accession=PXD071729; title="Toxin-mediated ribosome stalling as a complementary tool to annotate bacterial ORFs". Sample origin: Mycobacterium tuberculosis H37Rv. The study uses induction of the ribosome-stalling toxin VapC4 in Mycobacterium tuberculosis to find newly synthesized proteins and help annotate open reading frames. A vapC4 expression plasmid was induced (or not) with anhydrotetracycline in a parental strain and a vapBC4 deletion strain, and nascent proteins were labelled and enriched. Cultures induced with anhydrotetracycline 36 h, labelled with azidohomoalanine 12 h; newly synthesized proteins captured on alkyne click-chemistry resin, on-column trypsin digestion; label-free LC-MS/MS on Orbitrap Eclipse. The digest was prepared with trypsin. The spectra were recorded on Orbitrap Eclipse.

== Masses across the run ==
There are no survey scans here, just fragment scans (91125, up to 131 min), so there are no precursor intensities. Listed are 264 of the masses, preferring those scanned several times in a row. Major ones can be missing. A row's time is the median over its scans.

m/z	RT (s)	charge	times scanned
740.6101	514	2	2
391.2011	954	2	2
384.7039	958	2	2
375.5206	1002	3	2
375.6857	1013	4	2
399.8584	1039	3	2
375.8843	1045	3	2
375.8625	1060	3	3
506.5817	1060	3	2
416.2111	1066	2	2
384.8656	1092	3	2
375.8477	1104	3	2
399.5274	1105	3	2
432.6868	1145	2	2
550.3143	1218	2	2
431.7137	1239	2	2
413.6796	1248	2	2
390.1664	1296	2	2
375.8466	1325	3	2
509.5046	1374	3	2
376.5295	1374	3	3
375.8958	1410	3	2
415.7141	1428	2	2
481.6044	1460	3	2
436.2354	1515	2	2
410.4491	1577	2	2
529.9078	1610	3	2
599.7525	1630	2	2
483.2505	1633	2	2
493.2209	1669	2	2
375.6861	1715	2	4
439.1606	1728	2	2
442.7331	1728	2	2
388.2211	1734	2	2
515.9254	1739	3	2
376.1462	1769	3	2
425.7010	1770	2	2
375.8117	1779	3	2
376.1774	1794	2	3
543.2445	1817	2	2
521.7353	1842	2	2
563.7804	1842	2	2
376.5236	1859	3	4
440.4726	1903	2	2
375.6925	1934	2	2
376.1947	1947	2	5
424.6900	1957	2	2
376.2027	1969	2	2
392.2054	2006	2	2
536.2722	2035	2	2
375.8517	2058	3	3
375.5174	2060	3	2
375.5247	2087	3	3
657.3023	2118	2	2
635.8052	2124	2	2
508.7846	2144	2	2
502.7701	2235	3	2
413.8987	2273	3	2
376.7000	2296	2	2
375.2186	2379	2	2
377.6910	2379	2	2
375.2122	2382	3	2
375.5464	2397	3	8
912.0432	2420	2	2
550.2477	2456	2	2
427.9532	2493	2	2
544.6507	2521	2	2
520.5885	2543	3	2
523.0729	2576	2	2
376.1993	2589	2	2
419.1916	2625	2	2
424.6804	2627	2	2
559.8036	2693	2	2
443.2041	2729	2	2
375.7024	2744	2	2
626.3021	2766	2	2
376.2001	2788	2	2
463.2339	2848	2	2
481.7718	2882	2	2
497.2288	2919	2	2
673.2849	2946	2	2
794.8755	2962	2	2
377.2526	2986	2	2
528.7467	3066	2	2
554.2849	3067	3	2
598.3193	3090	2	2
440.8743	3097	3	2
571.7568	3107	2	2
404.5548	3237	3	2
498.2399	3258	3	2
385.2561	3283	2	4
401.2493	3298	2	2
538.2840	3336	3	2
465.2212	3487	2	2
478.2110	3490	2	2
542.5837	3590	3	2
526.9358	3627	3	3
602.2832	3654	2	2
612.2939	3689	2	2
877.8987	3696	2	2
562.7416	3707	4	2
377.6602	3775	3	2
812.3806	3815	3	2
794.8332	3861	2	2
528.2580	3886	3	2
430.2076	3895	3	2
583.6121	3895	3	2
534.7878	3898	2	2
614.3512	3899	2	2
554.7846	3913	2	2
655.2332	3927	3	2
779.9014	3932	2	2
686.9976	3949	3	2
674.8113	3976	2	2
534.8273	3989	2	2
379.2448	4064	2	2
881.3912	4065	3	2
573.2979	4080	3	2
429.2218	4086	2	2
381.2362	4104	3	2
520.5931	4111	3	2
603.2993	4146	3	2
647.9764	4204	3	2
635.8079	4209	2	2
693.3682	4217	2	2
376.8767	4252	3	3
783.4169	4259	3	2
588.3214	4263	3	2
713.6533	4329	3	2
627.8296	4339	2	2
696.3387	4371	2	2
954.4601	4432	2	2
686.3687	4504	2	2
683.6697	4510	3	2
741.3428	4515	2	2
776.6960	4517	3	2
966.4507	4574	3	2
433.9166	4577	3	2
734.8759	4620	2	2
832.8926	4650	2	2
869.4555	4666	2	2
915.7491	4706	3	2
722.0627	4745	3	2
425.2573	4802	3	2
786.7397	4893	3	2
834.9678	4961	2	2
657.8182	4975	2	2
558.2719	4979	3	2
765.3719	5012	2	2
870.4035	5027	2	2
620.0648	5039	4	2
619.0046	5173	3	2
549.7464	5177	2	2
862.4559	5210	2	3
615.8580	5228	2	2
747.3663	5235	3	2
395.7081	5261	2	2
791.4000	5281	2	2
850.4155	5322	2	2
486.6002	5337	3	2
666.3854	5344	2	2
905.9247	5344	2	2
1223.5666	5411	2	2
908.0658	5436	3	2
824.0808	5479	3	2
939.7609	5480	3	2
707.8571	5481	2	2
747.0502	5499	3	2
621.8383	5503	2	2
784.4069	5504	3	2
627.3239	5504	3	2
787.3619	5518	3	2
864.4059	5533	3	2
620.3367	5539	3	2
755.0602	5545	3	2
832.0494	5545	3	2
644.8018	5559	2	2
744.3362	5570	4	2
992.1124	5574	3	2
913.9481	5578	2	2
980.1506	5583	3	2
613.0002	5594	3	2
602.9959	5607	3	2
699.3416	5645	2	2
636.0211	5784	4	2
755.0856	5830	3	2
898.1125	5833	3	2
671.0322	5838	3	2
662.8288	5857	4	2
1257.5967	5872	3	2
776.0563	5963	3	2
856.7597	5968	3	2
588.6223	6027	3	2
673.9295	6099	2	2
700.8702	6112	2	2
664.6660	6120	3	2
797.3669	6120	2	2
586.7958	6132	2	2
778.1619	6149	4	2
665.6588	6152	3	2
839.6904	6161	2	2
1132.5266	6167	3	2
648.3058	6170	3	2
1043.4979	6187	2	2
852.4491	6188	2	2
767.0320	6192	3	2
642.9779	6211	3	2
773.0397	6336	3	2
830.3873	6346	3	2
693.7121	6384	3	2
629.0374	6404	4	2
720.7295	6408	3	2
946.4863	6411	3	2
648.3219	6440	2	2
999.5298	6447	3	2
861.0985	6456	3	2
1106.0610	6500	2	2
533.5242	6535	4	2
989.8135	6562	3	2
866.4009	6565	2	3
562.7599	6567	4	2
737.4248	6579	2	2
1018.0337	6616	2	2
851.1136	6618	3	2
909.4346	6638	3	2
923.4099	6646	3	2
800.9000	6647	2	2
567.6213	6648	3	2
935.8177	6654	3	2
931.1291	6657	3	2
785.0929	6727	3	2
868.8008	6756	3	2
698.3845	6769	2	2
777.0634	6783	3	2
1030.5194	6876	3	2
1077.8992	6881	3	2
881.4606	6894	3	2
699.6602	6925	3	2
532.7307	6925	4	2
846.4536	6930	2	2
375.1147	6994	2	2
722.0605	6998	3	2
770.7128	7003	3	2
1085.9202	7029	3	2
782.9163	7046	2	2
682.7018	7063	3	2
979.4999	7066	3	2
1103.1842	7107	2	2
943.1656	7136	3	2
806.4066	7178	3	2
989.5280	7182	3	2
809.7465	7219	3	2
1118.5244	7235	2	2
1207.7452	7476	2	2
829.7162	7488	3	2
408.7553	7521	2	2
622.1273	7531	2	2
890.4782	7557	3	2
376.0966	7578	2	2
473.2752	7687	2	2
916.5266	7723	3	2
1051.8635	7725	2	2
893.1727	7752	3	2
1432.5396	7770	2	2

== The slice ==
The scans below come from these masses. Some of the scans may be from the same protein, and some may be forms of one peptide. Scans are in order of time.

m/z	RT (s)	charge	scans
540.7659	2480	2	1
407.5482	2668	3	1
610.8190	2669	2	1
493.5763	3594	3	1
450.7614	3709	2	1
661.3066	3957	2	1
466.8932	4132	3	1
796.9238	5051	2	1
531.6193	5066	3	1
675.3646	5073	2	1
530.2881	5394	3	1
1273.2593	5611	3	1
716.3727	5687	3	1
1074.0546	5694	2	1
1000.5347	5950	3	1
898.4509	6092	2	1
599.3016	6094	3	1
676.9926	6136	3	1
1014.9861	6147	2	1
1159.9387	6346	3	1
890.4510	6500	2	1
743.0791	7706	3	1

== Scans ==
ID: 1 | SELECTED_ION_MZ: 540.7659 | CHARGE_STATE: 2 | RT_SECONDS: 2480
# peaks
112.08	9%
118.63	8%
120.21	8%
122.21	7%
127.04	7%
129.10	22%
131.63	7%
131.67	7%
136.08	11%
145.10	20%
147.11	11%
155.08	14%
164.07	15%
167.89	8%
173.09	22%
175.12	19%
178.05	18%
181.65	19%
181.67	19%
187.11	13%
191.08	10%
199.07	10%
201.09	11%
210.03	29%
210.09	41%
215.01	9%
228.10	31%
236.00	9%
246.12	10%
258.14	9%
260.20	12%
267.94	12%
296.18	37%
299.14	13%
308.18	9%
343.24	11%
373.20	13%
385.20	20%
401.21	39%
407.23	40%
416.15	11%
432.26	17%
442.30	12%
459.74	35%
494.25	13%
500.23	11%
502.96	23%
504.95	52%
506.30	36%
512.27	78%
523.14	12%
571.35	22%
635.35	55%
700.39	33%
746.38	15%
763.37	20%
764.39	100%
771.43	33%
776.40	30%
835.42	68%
Rank 1: GSTAEEVM[Oxidation]LK [99%]
Source protein: Long-chain-fatty-acid--AMP ligase FadD26 (fadD26, P9WQ43)
Fragment matches:
  129.10 y(1)-H2O
  147.11 y(1)
  228.10 b(3)-H2O
  260.20 y(2)
  299.14 b(4)-H2O
  343.24 y(3)-CH4SO
  407.23 y(3)
  442.30 y(4)-CH4SO
  459.74 y(8)-H2O^2
  506.30 y(4)
  571.35 y(5)-CH4SO
  635.35 y(5)
  700.39 y(6)-CH4SO
  746.38 y(6)-H2O
  764.39 y(6)
  771.43 y(7)-CH4SO
  835.42 y(7)

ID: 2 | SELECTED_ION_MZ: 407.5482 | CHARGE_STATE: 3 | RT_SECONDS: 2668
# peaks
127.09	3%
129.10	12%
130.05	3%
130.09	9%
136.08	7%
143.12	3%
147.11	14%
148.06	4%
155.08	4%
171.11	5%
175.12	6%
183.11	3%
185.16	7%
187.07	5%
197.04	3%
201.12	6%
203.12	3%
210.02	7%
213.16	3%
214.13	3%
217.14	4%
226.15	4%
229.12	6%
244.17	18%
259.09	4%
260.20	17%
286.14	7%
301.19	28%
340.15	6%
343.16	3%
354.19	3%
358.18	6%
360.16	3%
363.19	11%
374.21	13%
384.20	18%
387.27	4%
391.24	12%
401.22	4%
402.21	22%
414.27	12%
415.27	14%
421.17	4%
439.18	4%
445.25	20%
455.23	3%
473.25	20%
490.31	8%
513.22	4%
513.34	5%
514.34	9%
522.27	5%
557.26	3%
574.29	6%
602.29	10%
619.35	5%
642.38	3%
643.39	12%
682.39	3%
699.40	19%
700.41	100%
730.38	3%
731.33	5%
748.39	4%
Rank 1: RGSTAEEVMLK [99%]
Source protein: Long-chain-fatty-acid--AMP ligase FadD26 (fadD26, P9WQ43)
Fragment matches:
  129.10 y(1)-H2O
  130.09 y(1)-NH3
  147.11 y(1)
  214.13 b(2)
  260.20 y(2)
  360.16 internal EVM
  374.21 y(3)-NH3
  384.20 b(4)-H2O
  391.24 y(3)
  402.21 b(4)
  445.25 a(5)
  455.23 b(5)-H2O
  473.25 b(5)
  490.31 y(4)
  574.29 a(6)
  602.29 b(6)
  619.35 y(5)
  730.38 y(6)-H2O
  731.33 b(7)
  748.39 y(6)
Looks chimeric with: IGEVIGPK [z=2] - b(2) 171.11, y(2) 244.17, y(3) 301.19, y(4) 414.27, y(5) 513.34, y(6) 642.38, y(7) 699.40

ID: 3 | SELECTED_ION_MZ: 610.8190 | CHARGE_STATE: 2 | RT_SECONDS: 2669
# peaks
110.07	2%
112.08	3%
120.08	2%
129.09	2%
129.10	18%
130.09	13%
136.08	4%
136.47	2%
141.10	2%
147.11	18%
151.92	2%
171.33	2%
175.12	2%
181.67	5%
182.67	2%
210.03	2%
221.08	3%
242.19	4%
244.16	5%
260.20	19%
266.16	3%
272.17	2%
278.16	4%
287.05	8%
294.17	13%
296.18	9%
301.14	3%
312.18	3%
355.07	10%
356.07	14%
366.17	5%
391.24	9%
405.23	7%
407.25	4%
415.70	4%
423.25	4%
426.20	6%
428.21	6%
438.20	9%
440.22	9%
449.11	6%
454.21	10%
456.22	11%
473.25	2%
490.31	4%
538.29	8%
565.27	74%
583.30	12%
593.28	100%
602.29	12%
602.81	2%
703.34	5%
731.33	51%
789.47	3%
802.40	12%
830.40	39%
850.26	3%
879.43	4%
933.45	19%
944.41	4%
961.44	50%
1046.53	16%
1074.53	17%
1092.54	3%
The same neutral mass as scan 2, at another charge and at about the same time. Shared peaks include scan 2's b(5), b(6), b(7), y(1), y(2), y(3) and y(4).
Rank 1: RGSTAEEVMLK [99%]
Source protein: Long-chain-fatty-acid--AMP ligase FadD26 (fadD26, P9WQ43)
Fragment matches:
  129.10 y(1)-H2O
  130.09 y(1)-NH3
  147.11 y(1)
  242.19 y(2)-H2O
  260.20 y(2)
  366.17 b(7)^2
  391.24 y(3)
  415.70 b(8)^2
  456.22 b(5)-NH3
  473.25 b(5)
  490.31 y(4)
  602.29 b(6)
  703.34 a(7)
  731.33 b(7)
  802.40 y(7)-NH3
  830.40 b(8)
  933.45 a(9)
  944.41 b(9)-NH3
  961.44 b(9)
  1046.53 y(10)-H2O
  1074.53 b(10)

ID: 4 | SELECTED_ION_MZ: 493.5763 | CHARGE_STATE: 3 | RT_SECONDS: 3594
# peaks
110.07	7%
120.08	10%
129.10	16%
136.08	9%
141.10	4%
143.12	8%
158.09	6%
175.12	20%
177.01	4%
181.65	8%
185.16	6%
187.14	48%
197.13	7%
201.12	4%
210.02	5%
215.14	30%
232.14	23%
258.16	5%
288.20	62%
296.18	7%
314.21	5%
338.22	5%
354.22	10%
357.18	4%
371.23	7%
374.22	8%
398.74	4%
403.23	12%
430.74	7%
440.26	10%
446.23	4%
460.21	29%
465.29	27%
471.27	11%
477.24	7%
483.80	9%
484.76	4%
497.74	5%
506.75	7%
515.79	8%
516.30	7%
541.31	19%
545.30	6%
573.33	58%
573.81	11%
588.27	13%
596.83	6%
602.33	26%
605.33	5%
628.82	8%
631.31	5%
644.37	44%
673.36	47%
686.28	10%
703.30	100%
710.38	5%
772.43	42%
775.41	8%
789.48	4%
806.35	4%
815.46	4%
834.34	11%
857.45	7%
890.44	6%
Rank 1: RTSDQDMAGLDLR picked at isotope +1 [99%]
Source protein: Long-chain-fatty-acid--AMP ligase FadD26 (fadD26, P9WQ43)
Fragment matches:
  158.09 y(1)-NH3
  175.12 y(1)
  258.16 b(2)
  288.20 y(2)
  357.18 internal AGLD
  403.23 y(3)
  460.21 b(4)
  573.33 y(5)
  588.27 b(5)
  644.37 y(6)
  686.28 b(6)-NH3
  703.30 b(6)
  775.41 y(7)
  806.35 a(7)
  834.34 b(7)
  890.44 y(8)

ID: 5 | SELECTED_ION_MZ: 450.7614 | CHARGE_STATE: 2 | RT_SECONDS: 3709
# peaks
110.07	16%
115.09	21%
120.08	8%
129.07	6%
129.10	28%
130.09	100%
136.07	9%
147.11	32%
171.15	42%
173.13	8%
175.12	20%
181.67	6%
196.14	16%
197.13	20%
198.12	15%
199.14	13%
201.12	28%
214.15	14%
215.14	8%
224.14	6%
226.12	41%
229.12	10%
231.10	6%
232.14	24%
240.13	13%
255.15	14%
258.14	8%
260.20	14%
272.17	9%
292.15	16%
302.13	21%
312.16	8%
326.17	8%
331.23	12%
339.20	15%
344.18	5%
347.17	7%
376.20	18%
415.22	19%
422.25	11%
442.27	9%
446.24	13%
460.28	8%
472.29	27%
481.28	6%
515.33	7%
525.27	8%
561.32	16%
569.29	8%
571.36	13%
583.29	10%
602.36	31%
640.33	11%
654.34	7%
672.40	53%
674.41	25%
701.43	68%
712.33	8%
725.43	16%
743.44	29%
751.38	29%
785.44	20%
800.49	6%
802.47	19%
Rank 1: DLLIVDGR [90%]
Source protein: Long-chain-fatty-acid--AMP ligase FadD26 (fadD26, P9WQ43)
Fragment matches:
  175.12 y(1)
  201.12 a(2)
  229.12 b(2)
  232.14 y(2)
  347.17 y(3)
  446.24 y(4)
  672.40 y(6)

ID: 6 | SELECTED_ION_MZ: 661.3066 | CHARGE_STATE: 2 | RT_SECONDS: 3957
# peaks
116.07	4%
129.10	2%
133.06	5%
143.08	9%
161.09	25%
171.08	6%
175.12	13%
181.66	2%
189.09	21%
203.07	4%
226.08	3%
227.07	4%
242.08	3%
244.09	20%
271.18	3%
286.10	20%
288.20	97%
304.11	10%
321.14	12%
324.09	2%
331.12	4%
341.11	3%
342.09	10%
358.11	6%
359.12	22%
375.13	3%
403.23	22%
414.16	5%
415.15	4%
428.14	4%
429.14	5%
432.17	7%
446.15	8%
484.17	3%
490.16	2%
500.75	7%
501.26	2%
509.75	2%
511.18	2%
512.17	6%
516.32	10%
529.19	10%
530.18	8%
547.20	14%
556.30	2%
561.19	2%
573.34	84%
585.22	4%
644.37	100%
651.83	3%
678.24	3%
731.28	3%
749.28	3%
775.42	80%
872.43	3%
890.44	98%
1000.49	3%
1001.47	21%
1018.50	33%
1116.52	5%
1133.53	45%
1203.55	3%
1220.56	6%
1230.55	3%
Rank 1: TSDQDMAGLDLR [99%]
Source protein: Long-chain-fatty-acid--AMP ligase FadD26 (fadD26, P9WQ43)
Fragment matches:
  161.09 a(2)
  171.08 b(2)-H2O
  175.12 y(1)
  189.09 b(2)
  203.07 internal SD
  244.09 internal DQ
  271.18 y(2)-NH3
  286.10 b(3)-H2O
  288.20 y(2)
  304.11 b(3)
  331.12 internal SDQ
  359.12 internal DQD
  375.13 internal QDM
  403.23 y(3)
  414.16 b(4)-H2O
  415.15 b(4)-NH3
  432.17 b(4)
  446.15 internal SDQD
  490.16 internal DQDM
  500.75 y(9)-H2O^2
  509.75 y(9)^2
  516.32 y(4)
  529.19 b(5)-H2O
  530.18 b(5)-NH3
  547.20 b(5)
  573.34 y(5)
  644.37 y(6)
  678.24 b(6)
  749.28 b(7)
  775.42 y(7)
  872.43 y(8)-H2O
  890.44 y(8)
  1000.49 y(9)-H2O
  1001.47 y(9)-NH3
  1018.50 y(9)
  1133.53 y(10)
  1220.56 y(11)

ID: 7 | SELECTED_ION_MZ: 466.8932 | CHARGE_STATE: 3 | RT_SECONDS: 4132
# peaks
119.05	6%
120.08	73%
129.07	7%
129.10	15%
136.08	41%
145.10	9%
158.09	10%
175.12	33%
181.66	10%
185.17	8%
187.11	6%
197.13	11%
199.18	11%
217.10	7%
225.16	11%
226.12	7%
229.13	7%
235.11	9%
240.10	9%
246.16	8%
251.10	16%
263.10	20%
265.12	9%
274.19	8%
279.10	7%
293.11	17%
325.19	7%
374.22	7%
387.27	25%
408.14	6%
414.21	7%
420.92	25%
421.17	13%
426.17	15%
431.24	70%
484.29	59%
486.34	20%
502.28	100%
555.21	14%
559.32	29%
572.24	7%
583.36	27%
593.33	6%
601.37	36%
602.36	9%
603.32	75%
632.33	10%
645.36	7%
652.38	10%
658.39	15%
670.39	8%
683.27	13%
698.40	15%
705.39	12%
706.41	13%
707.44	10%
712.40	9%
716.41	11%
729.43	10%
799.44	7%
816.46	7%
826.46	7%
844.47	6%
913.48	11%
Rank 1: FDYEQLTAGQAR [99%]
Source protein: Long-chain-fatty-acid--AMP ligase FadD26 (fadD26, P9WQ43)
Fragment matches:
  120.08 imm F
  129.07 internal AG
  136.08 imm Y
  158.09 y(1)-NH3
  175.12 y(1)
  229.13 y(2)-NH3
  235.11 a(2)
  246.16 y(2)
  251.10 internal DY-CO
  263.10 b(2)
  265.12 internal YE-CO
  279.10 internal DY
  293.11 internal YE
  374.22 y(3)
  408.14 internal DYE
  414.21 y(4)-NH3
  421.17 internal YEQ
  426.17 b(3)
  431.24 y(4)
  502.28 y(5)
  555.21 b(4)
  603.32 y(6)
  683.27 b(5)
  698.40 y(7)-H2O
  716.41 y(7)
  826.46 y(8)-H2O
  844.47 y(8)

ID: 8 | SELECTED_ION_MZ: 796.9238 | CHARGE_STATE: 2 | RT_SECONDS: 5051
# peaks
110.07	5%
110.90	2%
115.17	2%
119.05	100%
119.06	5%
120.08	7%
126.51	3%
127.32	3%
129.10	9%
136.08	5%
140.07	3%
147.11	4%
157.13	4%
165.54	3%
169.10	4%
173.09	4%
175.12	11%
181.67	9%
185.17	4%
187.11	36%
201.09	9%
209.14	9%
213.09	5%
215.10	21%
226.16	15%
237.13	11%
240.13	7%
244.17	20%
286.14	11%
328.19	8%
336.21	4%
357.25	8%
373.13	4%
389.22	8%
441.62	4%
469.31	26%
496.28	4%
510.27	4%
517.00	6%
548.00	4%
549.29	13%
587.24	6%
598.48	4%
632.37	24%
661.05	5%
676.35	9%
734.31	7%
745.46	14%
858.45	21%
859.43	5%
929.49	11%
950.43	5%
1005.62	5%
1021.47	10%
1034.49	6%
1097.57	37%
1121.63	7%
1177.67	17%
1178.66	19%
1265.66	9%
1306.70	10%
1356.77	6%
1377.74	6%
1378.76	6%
Rank 1: DVAEGDFLIYPKPK picked at isotope +1 [90%]
Source protein: Iron-sulfur cluster assembly SufBD family protein Rv1461 (Rv1461, P9WFP7)
Fragment matches:
  120.08 imm F
  129.10 y(1)-H2O
  136.08 imm Y
  147.11 y(1)
  187.11 a(2)
  215.10 b(2)
  226.16 y(2)-H2O
  244.17 y(2)
  286.14 b(3)
  389.22 internal YPK
  469.31 y(4)
  587.24 b(6)
  632.37 y(5)
  734.31 b(7)
  745.46 y(6)
  1005.62 y(8)
  1177.67 y(10)
  1306.70 y(11)
  1377.74 y(12)

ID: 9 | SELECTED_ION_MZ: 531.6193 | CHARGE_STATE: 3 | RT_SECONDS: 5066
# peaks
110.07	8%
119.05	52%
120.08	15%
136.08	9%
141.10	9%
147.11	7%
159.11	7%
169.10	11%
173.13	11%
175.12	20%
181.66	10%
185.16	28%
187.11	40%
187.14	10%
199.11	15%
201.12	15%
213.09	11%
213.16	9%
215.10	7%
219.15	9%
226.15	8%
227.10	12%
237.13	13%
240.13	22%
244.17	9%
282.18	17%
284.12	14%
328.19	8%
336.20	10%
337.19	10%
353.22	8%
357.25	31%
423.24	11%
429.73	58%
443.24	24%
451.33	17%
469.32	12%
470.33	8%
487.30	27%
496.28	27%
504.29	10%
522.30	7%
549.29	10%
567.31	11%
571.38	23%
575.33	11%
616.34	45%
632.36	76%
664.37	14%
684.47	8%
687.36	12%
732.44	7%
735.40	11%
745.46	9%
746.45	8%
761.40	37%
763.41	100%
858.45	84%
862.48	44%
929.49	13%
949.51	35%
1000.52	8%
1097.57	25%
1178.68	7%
Rank 1: LVDPAPAAPEGPW[Trp->Kynurenin]LR [85%]
Source protein: Long-chain-fatty-acid--AMP ligase FadD26 (fadD26, P9WQ43)
Fragment matches:
  175.12 y(1)
  185.16 a(2)
  213.16 b(2)
  240.13 internal APA
  284.12 internal DPA
  328.19 b(3)
  337.19 internal PAPA
  429.73 y(7)^2
  496.28 b(5)
  549.29 y(10)^2
  575.33 y(4)
  632.36 y(5)
  664.37 b(7)
  735.40 b(8)
  761.40 y(6)
  858.45 y(7)
  929.49 y(8)
  1000.52 y(9)
  1097.57 y(10)

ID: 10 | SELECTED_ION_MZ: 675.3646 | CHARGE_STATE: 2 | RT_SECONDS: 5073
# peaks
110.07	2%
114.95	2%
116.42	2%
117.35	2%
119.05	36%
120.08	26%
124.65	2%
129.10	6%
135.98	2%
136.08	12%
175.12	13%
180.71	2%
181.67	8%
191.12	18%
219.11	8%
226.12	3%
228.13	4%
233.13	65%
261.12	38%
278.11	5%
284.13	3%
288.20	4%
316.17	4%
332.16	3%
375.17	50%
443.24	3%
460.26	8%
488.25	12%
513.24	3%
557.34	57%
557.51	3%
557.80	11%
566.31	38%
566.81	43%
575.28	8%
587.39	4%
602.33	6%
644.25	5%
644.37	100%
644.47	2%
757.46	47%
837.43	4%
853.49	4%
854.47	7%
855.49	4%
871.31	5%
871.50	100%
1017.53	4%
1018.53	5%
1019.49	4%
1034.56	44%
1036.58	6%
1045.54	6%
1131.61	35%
Rank 1: FAPYNLSPTAIR [99%]
Source protein: Long-chain-fatty-acid--AMP ligase FadD26 (fadD26, P9WQ43)
Fragment matches:
  120.08 imm F
  136.08 imm Y
  175.12 y(1)
  191.12 a(2)
  219.11 b(2)
  228.13 internal NL
  233.13 internal PY-CO
  261.12 internal PY
  278.11 internal YN
  288.20 y(2)
  316.17 b(3)
  332.16 internal APY
  375.17 internal PYN
  488.25 internal PYNL
  557.34 y(5)
  557.80 y(10)-NH3^2
  566.31 y(10)^2
  566.81 y(10)^2 isotope
  575.28 internal PYNLS
  644.37 y(6)
  757.46 y(7)
  853.49 y(8)-H2O
  854.47 y(8)-NH3
  871.50 y(8)
  1017.53 y(9)-NH3
  1018.53 y(9)-NH3 isotope
  1034.56 y(9)
  1131.61 y(10)

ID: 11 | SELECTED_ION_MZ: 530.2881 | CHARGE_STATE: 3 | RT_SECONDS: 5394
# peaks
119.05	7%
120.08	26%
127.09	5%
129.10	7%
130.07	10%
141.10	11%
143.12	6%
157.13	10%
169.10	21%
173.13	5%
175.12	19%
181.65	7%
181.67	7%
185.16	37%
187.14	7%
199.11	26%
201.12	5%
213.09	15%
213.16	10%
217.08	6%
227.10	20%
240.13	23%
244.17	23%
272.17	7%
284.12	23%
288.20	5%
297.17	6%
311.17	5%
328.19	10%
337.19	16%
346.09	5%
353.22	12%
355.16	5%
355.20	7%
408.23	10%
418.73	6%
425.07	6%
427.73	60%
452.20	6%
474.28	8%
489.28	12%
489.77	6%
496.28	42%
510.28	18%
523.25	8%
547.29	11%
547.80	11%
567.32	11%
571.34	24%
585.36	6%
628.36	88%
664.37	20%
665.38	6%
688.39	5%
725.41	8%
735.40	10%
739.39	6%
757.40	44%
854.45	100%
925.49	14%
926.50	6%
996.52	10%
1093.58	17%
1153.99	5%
Compared with scan 9, this peptide measures about 3.99 Da lighter. Recurring here: that scan's b(2), b(3), b(5), b(7), b(8) and y(1). Moved by the same mass, divided by the ion's charge: scan 9's y(4) to 571.34, y(5) to 628.36, y(6) to 757.40, y(7) to 854.45, y(7)^2 to 427.73.
Rank 1: LVDPAPAAPEGPWLR [99%]
Source protein: Long-chain-fatty-acid--AMP ligase FadD26 (fadD26, P9WQ43)
Fragment matches:
  141.10 internal PA-CO
  169.10 internal PA
  175.12 y(1)
  185.16 a(2)
  199.11 internal PE-CO
  213.09 internal DP
  213.16 b(2)
  227.10 internal PE
  240.13 internal APA
  284.12 internal DPA
  288.20 y(2)
  311.17 internal APAA
  328.19 b(3)
  337.19 internal PAPA
  355.16 internal APEG
  408.23 internal PAPAA
  418.73 y(7)-H2O^2
  427.73 y(7)^2
  474.28 y(3)
  496.28 b(5)
  523.25 internal PAAPEG
  547.29 y(10)^2
  547.80 y(10)^2 isotope
  571.34 y(4)
  628.36 y(5)
  664.37 b(7)
  735.40 b(8)
  739.39 y(6)-H2O
  757.40 y(6)
  854.45 y(7)
  925.49 y(8)
  996.52 y(9)
  1093.58 y(10)

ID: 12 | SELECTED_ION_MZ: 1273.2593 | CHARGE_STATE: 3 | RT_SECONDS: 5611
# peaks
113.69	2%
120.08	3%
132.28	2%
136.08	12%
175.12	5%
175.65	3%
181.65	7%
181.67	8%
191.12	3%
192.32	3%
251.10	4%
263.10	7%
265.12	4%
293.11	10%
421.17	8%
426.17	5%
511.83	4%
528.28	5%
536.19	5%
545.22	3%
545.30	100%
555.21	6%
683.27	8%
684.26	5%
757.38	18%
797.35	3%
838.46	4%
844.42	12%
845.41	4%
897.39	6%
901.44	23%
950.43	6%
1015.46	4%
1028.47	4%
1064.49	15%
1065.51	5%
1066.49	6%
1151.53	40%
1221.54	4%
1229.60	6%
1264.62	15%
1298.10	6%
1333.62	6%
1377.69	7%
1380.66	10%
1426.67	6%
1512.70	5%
Relative to scan 7, this peptide measures about 2419.10 Da heavier. The peaks in common include scan 7's b(2), b(3), b(4), b(5) and y(1).
Rank 1: FDYEQLTAGQARPC[Carbamidomethyl]GTDGSVGTELISYGSPDPSSVR [90%]
Source protein: Long-chain-fatty-acid--AMP ligase FadD26 (fadD26, P9WQ43)
Fragment matches:
  120.08 imm F
  136.08 imm Y
  175.12 y(1)
  251.10 internal SY
  263.10 b(2)
  265.12 internal YE-CO
  293.11 internal YE
  421.17 internal YEQ
  426.17 b(3)
  528.28 y(5)-NH3
  545.30 y(5)
  555.21 b(4)
  683.27 b(5)
  757.38 y(7)
  844.42 y(8)
  897.39 b(7)
  901.44 y(9)
  950.43 b(8)-H2O
  1064.49 y(10)
  1151.53 y(11)
  1264.62 y(12)
  1377.69 y(13)
  1380.66 b(12)

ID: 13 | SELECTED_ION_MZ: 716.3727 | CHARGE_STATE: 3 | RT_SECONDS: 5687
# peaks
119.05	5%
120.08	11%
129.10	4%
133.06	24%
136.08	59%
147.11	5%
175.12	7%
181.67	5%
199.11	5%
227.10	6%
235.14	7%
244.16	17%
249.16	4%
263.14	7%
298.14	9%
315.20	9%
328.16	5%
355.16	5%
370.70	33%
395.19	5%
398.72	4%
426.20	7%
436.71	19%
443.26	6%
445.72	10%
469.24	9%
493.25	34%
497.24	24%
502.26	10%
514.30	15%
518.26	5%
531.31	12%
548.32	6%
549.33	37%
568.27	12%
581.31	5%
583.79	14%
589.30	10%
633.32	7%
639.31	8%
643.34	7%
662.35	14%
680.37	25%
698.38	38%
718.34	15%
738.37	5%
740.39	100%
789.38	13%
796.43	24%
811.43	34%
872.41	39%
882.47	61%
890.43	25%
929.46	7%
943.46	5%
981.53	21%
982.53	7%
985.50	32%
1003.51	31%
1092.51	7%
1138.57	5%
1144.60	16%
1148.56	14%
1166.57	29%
Rank 1: PSYGLAEATLYVAAPEAGAAPK [99%]
Source protein: Long-chain-fatty-acid--AMP ligase FadD26 (fadD26, P9WQ43)
Fragment matches:
  129.10 y(1)-H2O
  136.08 imm Y
  147.11 y(1)
  199.11 internal PE-CO
  227.10 internal PE
  235.14 internal YV-CO
  244.16 y(2)
  263.14 internal YV
  298.14 internal APE
  315.20 y(3)
  355.16 internal PEAG
  370.70 y(8)^2
  426.20 internal PEAGA
  443.26 y(5)
  497.24 internal PEAGAA
  514.30 y(6)
  518.26 b(5)
  589.30 b(6)
  643.34 y(7)
  718.34 b(7)
  740.39 y(8)
  789.38 b(8)
  811.43 y(9)
  872.41 b(9)-H2O
  882.47 y(10)
  890.43 b(9)
  981.53 y(11)
  985.50 b(10)-H2O
  1003.51 b(10)
  1138.57 a(11)
  1144.60 y(12)
  1148.56 b(11)-H2O
  1166.57 b(11)

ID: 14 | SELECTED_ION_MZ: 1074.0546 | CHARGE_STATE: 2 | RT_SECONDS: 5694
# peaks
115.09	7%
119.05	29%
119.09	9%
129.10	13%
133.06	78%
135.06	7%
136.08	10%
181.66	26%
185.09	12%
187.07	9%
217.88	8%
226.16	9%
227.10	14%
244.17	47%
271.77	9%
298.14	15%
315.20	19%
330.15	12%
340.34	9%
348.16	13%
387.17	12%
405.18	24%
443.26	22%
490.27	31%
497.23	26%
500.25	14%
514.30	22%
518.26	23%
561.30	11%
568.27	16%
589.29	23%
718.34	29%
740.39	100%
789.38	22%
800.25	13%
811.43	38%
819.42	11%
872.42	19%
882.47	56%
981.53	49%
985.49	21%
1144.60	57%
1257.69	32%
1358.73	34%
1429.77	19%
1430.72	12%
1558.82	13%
Same neutral mass as scan 13, at another charge and at about the same time. Recurring here: scan 13's y(3), y(5), y(6), y(8), y(9), y(10), y(11) and y(12).
Rank 1: PSYGLAEATLYVAAPEAGAAPK [99%]
Source protein: Long-chain-fatty-acid--AMP ligase FadD26 (fadD26, P9WQ43)
Fragment matches:
  129.10 y(1)-H2O
  136.08 imm Y
  185.09 b(2)
  226.16 y(2)-H2O
  227.10 internal PE
  244.17 y(2)
  298.14 internal APE
  315.20 y(3)
  330.15 b(3)-H2O
  348.16 b(3)
  387.17 b(4)-H2O
  405.18 b(4)
  443.26 y(5)
  490.27 a(5)
  497.23 internal PEAGAA
  500.25 b(5)-H2O
  514.30 y(6)
  518.26 b(5)
  561.30 a(6)
  589.29 b(6)
  718.34 b(7)
  740.39 y(8)
  789.38 b(8)
  811.43 y(9)
  872.42 b(9)-H2O
  882.47 y(10)
  981.53 y(11)
  985.49 b(10)-H2O
  1144.60 y(12)
  1257.69 y(13)
  1358.73 y(14)
  1429.77 y(15)
  1558.82 y(16)

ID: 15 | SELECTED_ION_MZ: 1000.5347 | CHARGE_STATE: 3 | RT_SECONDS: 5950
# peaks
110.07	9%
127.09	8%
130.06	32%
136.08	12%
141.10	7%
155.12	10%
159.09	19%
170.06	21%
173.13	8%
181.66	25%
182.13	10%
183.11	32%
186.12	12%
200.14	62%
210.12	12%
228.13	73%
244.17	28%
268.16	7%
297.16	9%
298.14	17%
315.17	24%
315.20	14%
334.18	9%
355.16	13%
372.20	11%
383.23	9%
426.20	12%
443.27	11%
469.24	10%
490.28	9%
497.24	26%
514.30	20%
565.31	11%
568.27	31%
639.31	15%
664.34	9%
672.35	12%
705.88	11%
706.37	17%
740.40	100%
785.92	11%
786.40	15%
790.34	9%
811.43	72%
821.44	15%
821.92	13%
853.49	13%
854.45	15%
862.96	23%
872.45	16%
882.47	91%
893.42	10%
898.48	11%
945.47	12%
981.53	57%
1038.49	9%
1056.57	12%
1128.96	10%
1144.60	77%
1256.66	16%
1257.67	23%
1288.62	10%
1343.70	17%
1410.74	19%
Compared with scan 13, this peptide measures about 852.49 Da heavier. Shared peaks include scan 13's y(3), y(5), y(6), y(8), y(9), y(10), y(11) and y(12).
Rank 1: NLSPTAIRPSYGLAEATLYVAAPEAGAAPK [99%]
Source protein: Long-chain-fatty-acid--AMP ligase FadD26 (fadD26, P9WQ43)
Fragment matches:
  136.08 imm Y
  200.14 a(2)
  210.12 b(2)-H2O
  228.13 b(2)
  244.17 y(2)
  297.16 b(3)-H2O
  298.14 b(3)-NH3
  315.17 b(3)
  315.20 y(3)
  355.16 internal PEAG
  426.20 internal PEAGA
  443.27 y(5)
  497.24 internal PEAGAA
  514.30 y(6)
  740.40 y(8)
  785.92 b(15)^2
  811.43 y(9)
  821.44 b(16)^2
  853.49 b(8)
  862.96 b(17)-H2O^2
  882.47 y(10)
  981.53 y(11)
  1144.60 y(12)
  1257.67 b(12)

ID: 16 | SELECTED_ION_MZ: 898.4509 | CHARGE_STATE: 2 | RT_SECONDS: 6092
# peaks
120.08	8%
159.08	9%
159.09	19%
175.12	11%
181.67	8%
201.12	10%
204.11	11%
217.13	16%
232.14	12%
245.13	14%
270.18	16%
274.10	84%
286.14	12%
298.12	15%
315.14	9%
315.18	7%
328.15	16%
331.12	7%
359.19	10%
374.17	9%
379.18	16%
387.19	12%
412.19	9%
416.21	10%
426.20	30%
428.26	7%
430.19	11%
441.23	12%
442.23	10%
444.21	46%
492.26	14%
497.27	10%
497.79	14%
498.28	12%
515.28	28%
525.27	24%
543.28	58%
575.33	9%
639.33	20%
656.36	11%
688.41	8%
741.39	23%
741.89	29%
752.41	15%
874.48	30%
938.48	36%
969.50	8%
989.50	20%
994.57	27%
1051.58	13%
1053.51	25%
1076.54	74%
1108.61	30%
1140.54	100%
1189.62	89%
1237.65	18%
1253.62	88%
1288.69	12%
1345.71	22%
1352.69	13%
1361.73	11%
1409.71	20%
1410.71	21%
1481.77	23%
Rank 1: TGDLGVISDGELFIM[Oxidation]GR [99%]
Source protein: Long-chain-fatty-acid--AMP ligase FadD26 (fadD26, P9WQ43)
Fragment matches:
  120.08 imm F
  159.08 b(2)
  175.12 y(1)
  201.12 internal IS
  232.14 y(2)
  270.18 internal LGV
  274.10 b(3)
  286.14 internal GDL
  315.18 y(3)-CH4SO
  359.19 a(4)
  379.18 y(3)
  387.19 b(4)
  416.21 a(5)
  426.20 b(5)-H2O
  428.26 y(4)-CH4SO
  444.21 b(5)
  492.26 y(4)
  515.28 a(6)
  525.27 b(6)-H2O
  543.28 b(6)
  575.33 y(5)-CH4SO
  639.33 y(5)
  656.36 b(7)
  688.41 y(6)-CH4SO
  752.41 y(6)
  874.48 y(8)-CH4SO
  938.48 y(8)
  989.50 y(9)-CH4SO
  1053.51 y(9)
  1076.54 y(10)-CH4SO
  1140.54 y(10)
  1189.62 y(11)-CH4SO
  1253.62 y(11)
  1288.69 y(12)-CH4SO
  1345.71 y(13)-CH4SO
  1352.69 y(12)
  1409.71 y(13)
  1410.71 y(13) isotope
Looks chimeric with: WQPFEGGPPEVAAALAR [z=2] - b(2) 315.14, y(10) 994.57, y(11) 1051.58, y(12) 1108.61, y(13) 1237.65, y(15) 1481.77

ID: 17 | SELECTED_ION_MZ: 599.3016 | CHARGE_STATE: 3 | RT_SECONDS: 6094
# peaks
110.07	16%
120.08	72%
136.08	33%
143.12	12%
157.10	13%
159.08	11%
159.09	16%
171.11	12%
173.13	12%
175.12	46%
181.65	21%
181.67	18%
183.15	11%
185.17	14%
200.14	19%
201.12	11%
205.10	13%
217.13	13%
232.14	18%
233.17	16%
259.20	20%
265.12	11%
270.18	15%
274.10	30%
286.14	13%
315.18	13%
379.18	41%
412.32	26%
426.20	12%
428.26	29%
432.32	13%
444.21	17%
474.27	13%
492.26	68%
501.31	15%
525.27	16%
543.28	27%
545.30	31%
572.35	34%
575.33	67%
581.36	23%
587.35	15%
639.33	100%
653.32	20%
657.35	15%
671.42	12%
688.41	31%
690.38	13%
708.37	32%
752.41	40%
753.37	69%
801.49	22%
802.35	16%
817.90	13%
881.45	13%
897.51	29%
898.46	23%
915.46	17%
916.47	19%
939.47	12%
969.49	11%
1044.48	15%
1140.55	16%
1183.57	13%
Same neutral mass as scan 16, in a different charge state and at about the same time. Shared peaks include scan 16's b(5), b(6), y(1), y(2), y(3), y(4), y(5) and y(6).
Rank 1: TGDLGVISDGELFIM[Oxidation]GR [99%]
Source protein: Long-chain-fatty-acid--AMP ligase FadD26 (fadD26, P9WQ43)
Fragment matches:
  120.08 imm F
  143.12 internal LG-CO
  157.10 internal GV
  159.08 b(2)
  171.11 internal LG
  173.13 internal IS-CO
  175.12 y(1)
  201.12 internal IS
  232.14 y(2)
  270.18 internal LGV
  274.10 b(3)
  286.14 internal GDL
  315.18 y(3)-CH4SO
  379.18 y(3)
  426.20 b(5)-H2O
  428.26 y(4)-CH4SO
  444.21 b(5)
  492.26 y(4)
  525.27 b(6)-H2O
  543.28 b(6)
  575.33 y(5)-CH4SO
  639.33 y(5)
  688.41 y(6)-CH4SO
  752.41 y(6)
  881.45 y(7)
  1044.48 b(11)
Looks chimeric with: WQPFEGGPPEVAAALAR [z=3] - y(5) 501.31, y(6) 572.35, y(7) 671.42, b(7) 802.35, y(9) 897.51

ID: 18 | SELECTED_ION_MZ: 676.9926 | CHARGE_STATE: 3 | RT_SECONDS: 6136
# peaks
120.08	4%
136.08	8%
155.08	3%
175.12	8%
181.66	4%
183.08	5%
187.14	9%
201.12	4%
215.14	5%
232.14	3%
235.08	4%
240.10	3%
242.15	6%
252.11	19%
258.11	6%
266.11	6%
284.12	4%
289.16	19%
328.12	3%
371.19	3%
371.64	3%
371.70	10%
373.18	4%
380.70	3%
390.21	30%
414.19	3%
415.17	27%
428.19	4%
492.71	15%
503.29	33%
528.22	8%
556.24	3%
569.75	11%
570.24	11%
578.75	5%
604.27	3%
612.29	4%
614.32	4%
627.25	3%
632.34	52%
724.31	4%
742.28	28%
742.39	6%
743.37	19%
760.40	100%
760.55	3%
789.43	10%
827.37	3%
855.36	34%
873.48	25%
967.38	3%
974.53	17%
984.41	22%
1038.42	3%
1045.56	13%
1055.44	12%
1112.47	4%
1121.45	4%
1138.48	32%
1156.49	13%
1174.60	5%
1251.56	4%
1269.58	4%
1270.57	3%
Rank 1: NHYPDDIEATIQEITGGR [99%]
Source protein: Long-chain-fatty-acid--AMP ligase FadD26 (fadD26, P9WQ43)
Fragment matches:
  136.08 imm Y
  175.12 y(1)
  187.14 internal TI-CO
  215.14 internal TI
  232.14 y(2)
  235.08 b(2)-NH3
  240.10 internal QE-H2O
  242.15 internal IQ
  252.11 b(2)
  258.11 internal QE
  289.16 y(3)
  328.12 internal PDD
  371.19 internal IQE
  371.64 b(6)^2
  371.70 y(7)-H2O^2
  373.18 y(4)-NH3
  380.70 y(7)^2
  390.21 y(4)
  415.17 b(3)
  428.19 b(7)^2
  492.71 b(8)^2
  503.29 y(5)
  528.22 b(9)^2
  569.75 b(10)-H2O^2
  570.24 internal PDDIE
  578.75 b(10)^2
  614.32 y(6)-H2O
  627.25 b(5)
  632.34 y(6)
  742.28 b(6)
  742.39 y(7)-H2O
  743.37 y(7)-NH3
  760.40 y(7)
  827.37 a(7)
  855.36 b(7)
  873.48 y(8)
  967.38 b(8)-NH3
  974.53 y(9)
  984.41 b(8)
  1038.42 b(9)-NH3
  1045.56 y(10)
  1055.44 b(9)
  1138.48 b(10)-H2O
  1156.49 b(10)
  1174.60 y(11)
  1251.56 b(11)-H2O
  1269.58 b(11)

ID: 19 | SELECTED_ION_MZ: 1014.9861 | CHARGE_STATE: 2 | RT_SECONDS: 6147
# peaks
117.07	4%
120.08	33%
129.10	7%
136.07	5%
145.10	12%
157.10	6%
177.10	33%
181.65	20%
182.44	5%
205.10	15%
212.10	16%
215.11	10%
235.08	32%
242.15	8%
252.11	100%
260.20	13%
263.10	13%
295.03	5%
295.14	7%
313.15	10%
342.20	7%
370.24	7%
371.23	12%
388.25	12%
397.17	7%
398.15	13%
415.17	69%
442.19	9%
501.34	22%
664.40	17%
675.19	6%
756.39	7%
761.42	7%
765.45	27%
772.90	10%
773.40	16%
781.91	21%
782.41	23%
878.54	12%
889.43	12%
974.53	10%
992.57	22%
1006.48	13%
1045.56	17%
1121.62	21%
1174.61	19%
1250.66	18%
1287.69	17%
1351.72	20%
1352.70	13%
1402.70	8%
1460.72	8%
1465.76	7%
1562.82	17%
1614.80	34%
The same neutral mass as scan 18, in a different charge state and at about the same time. Recurring here: scan 18's b(2), b(3), y(9), y(10) and y(11).
Rank 1: NHYPDDIEATIQEITGGR [90%]
Source protein: Long-chain-fatty-acid--AMP ligase FadD26 (fadD26, P9WQ43)
Fragment matches:
  136.07 imm Y
  235.08 b(2)-NH3
  252.11 b(2)
  397.17 b(3)-H2O
  398.15 b(3)-NH3
  415.17 b(3)
  889.43 y(16)^2
  974.53 y(9)
  1006.48 prec-NH3^2
  1045.56 y(10)
  1174.61 y(11)
  1287.69 y(12)
  1402.70 y(13)
  1614.80 y(15)

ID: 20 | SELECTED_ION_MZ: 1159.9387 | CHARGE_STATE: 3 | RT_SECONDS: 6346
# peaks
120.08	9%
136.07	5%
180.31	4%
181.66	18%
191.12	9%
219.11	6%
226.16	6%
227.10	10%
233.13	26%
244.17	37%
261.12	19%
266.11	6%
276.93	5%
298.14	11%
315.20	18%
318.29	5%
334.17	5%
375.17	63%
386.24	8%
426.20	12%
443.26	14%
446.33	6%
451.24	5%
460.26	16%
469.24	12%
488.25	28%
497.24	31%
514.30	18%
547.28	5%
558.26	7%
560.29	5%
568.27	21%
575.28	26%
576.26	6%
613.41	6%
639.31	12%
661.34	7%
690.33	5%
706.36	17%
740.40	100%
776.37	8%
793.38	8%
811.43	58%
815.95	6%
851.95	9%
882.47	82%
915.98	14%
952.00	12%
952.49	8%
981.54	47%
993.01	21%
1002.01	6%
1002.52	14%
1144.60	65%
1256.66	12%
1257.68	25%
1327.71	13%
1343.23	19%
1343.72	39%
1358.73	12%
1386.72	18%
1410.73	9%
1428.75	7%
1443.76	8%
Compared with scan 15, this peptide measures about 478.21 Da heavier. Shared peaks include that scan's y(3), y(5), y(6), y(8), y(9), y(10), y(11) and y(12). Shifted by that mass: that scan's b(2) to 706.36 (b(6) here), b(3) to 793.38 (b(7) here).
Rank 1: FAPYNLSPTAIRPSYGLAEATLYVAAPEAGAAPK [90%]
Source protein: Long-chain-fatty-acid--AMP ligase FadD26 (fadD26, P9WQ43)
Fragment matches:
  120.08 imm F
  136.07 imm Y
  191.12 a(2)
  219.11 b(2)
  226.16 y(2)-H2O
  227.10 internal PE
  233.13 internal PY-CO
  244.17 y(2)
  261.12 internal PY
  298.14 internal APE
  315.20 y(3)
  334.17 internal YGL
  375.17 internal PYN
  386.24 y(4)
  426.20 internal PEAGA
  443.26 y(5)
  488.25 internal PYNL
  497.24 internal PEAGAA
  514.30 y(6)
  575.28 internal PYNLS
  706.36 b(6)
  740.40 y(8)
  776.37 b(7)-NH3
  793.38 b(7)
  811.43 y(9)
  882.47 y(10)
  915.98 b(17)-H2O^2
  952.00 b(18)-NH3^2
  981.54 y(11)
  1144.60 y(12)
  1257.68 y(13)
  1343.23 y(27)^2
  1343.72 y(27)^2 isotope
  1358.73 y(14)
  1386.72 y(28)^2
  1428.75 b(13)

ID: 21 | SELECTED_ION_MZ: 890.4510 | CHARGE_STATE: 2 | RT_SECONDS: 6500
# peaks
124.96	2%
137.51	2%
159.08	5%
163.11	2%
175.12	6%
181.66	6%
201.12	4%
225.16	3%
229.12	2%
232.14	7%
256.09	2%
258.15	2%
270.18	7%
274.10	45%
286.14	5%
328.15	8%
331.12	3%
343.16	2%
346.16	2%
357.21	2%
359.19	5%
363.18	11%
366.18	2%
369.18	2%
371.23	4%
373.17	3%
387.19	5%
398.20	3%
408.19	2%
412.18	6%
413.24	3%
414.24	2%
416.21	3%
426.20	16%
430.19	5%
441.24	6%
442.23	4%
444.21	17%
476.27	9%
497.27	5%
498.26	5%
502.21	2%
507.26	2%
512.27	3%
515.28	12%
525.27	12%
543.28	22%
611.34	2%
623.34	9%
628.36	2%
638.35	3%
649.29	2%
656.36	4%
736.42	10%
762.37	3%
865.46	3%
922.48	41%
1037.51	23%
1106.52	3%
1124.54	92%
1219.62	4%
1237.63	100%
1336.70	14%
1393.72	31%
Compared with scan 17, this peptide measures about 16.00 Da lighter. Shared peaks include that scan's b(2), b(3), b(5), b(6), y(1) and y(2). Shifted by that mass: scan 17's y(3) to 363.18, y(4) to 476.27, y(5) to 623.34, y(6) to 736.42, y(7) to 865.46.
Rank 1: TGDLGVISDGELFIMGR [99%]
Source protein: Long-chain-fatty-acid--AMP ligase FadD26 (fadD26, P9WQ43)
Fragment matches:
  159.08 b(2)
  175.12 y(1)
  201.12 internal IS
  229.12 internal DL
  232.14 y(2)
  256.09 b(3)-H2O
  270.18 internal LGV
  274.10 b(3)
  286.14 internal GDL
  343.16 internal GDLG
  346.16 y(3)-NH3
  357.21 internal GVIS
  359.19 a(4)
  363.18 y(3)
  369.18 b(4)-H2O
  373.17 internal ISDG
  387.19 b(4)
  416.21 a(5)
  426.20 b(5)-H2O
  444.21 b(5)
  476.27 y(4)
  515.28 a(6)
  525.27 b(6)-H2O
  543.28 b(6)
  623.34 y(5)
  628.36 a(7)
  638.35 b(7)-H2O
  656.36 b(7)
  736.42 y(6)
  865.46 y(7)
  922.48 y(8)
  1037.51 y(9)
  1106.52 y(10)-H2O
  1124.54 y(10)
  1219.62 y(11)-H2O
  1237.63 y(11)
  1336.70 y(12)
  1393.72 y(13)

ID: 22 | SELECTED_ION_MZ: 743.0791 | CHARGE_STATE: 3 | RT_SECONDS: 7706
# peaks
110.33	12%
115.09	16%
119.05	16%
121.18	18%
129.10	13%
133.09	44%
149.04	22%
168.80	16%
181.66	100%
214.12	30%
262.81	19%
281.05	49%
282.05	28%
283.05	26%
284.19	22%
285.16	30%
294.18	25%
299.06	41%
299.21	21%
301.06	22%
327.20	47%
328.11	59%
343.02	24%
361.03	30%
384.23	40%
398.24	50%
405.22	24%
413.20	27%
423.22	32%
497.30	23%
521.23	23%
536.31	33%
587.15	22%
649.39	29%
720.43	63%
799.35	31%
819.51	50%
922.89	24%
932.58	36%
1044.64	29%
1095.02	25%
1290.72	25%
Rank 1: AAAIAVPDDITEQLVAIIEFK [99%]
Source protein: Long-chain-fatty-acid--AMP ligase FadD26 (fadD26, P9WQ43)
Fragment matches:
  115.09 a(2)
  129.10 y(1)-H2O
  214.12 b(3)
  284.19 internal IAV
  294.18 y(2)
  299.21 a(4)
  327.20 b(4)
  328.11 internal PDD
  398.24 b(5)
  405.22 y(3)-H2O
  423.22 y(3)
  497.30 b(6)
  536.31 y(4)
  649.39 y(5)
  720.43 y(6)
  932.58 y(8)
  1290.72 y(11)

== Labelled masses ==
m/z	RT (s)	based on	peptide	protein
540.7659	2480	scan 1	GSTAEEVM[Oxidation]LK	fadD26
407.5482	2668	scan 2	RGSTAEEVMLK	fadD26
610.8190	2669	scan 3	RGSTAEEVMLK	fadD26
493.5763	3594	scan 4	RTSDQDMAGLDLR picked at isotope +1	fadD26
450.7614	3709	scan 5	DLLIVDGR	fadD26
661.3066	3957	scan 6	TSDQDMAGLDLR	fadD26
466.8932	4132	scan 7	FDYEQLTAGQAR	fadD26
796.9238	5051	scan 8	DVAEGDFLIYPKPK picked at isotope +1	Rv1461
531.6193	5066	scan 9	LVDPAPAAPEGPW[Trp->Kynurenin]LR	fadD26
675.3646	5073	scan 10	FAPYNLSPTAIR	fadD26
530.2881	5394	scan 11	LVDPAPAAPEGPWLR	fadD26
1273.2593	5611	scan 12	FDYEQLTAGQARPC[Carbamidomethyl]GTDGSVGTELISYGSPDPSSVR	fadD26
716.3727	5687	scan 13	PSYGLAEATLYVAAPEAGAAPK	fadD26
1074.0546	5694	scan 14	PSYGLAEATLYVAAPEAGAAPK	fadD26
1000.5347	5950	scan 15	NLSPTAIRPSYGLAEATLYVAAPEAGAAPK	fadD26
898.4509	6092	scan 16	TGDLGVISDGELFIM[Oxidation]GR	fadD26
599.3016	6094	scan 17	TGDLGVISDGELFIM[Oxidation]GR	fadD26
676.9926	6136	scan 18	NHYPDDIEATIQEITGGR	fadD26
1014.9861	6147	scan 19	NHYPDDIEATIQEITGGR	fadD26
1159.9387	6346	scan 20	FAPYNLSPTAIRPSYGLAEATLYVAAPEAGAAPK	fadD26
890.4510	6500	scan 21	TGDLGVISDGELFIMGR	fadD26
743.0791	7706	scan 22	AAAIAVPDDITEQLVAIIEFK	fadD26

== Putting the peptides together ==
- Scans 1, 2, 3, 4, 5, 6, 7, 9, 10, 11, 12, 13, 14, 15, 16, 17, 18, 19, 20, 21 and 22: 15 peptides of Long-chain-fatty-acid--AMP ligase FadD26 (fadD26, P9WQ43). These scans cover residues 279-291, 315-348, 352-387, 431-462, 465-511 and 513-523 of its 583 residues.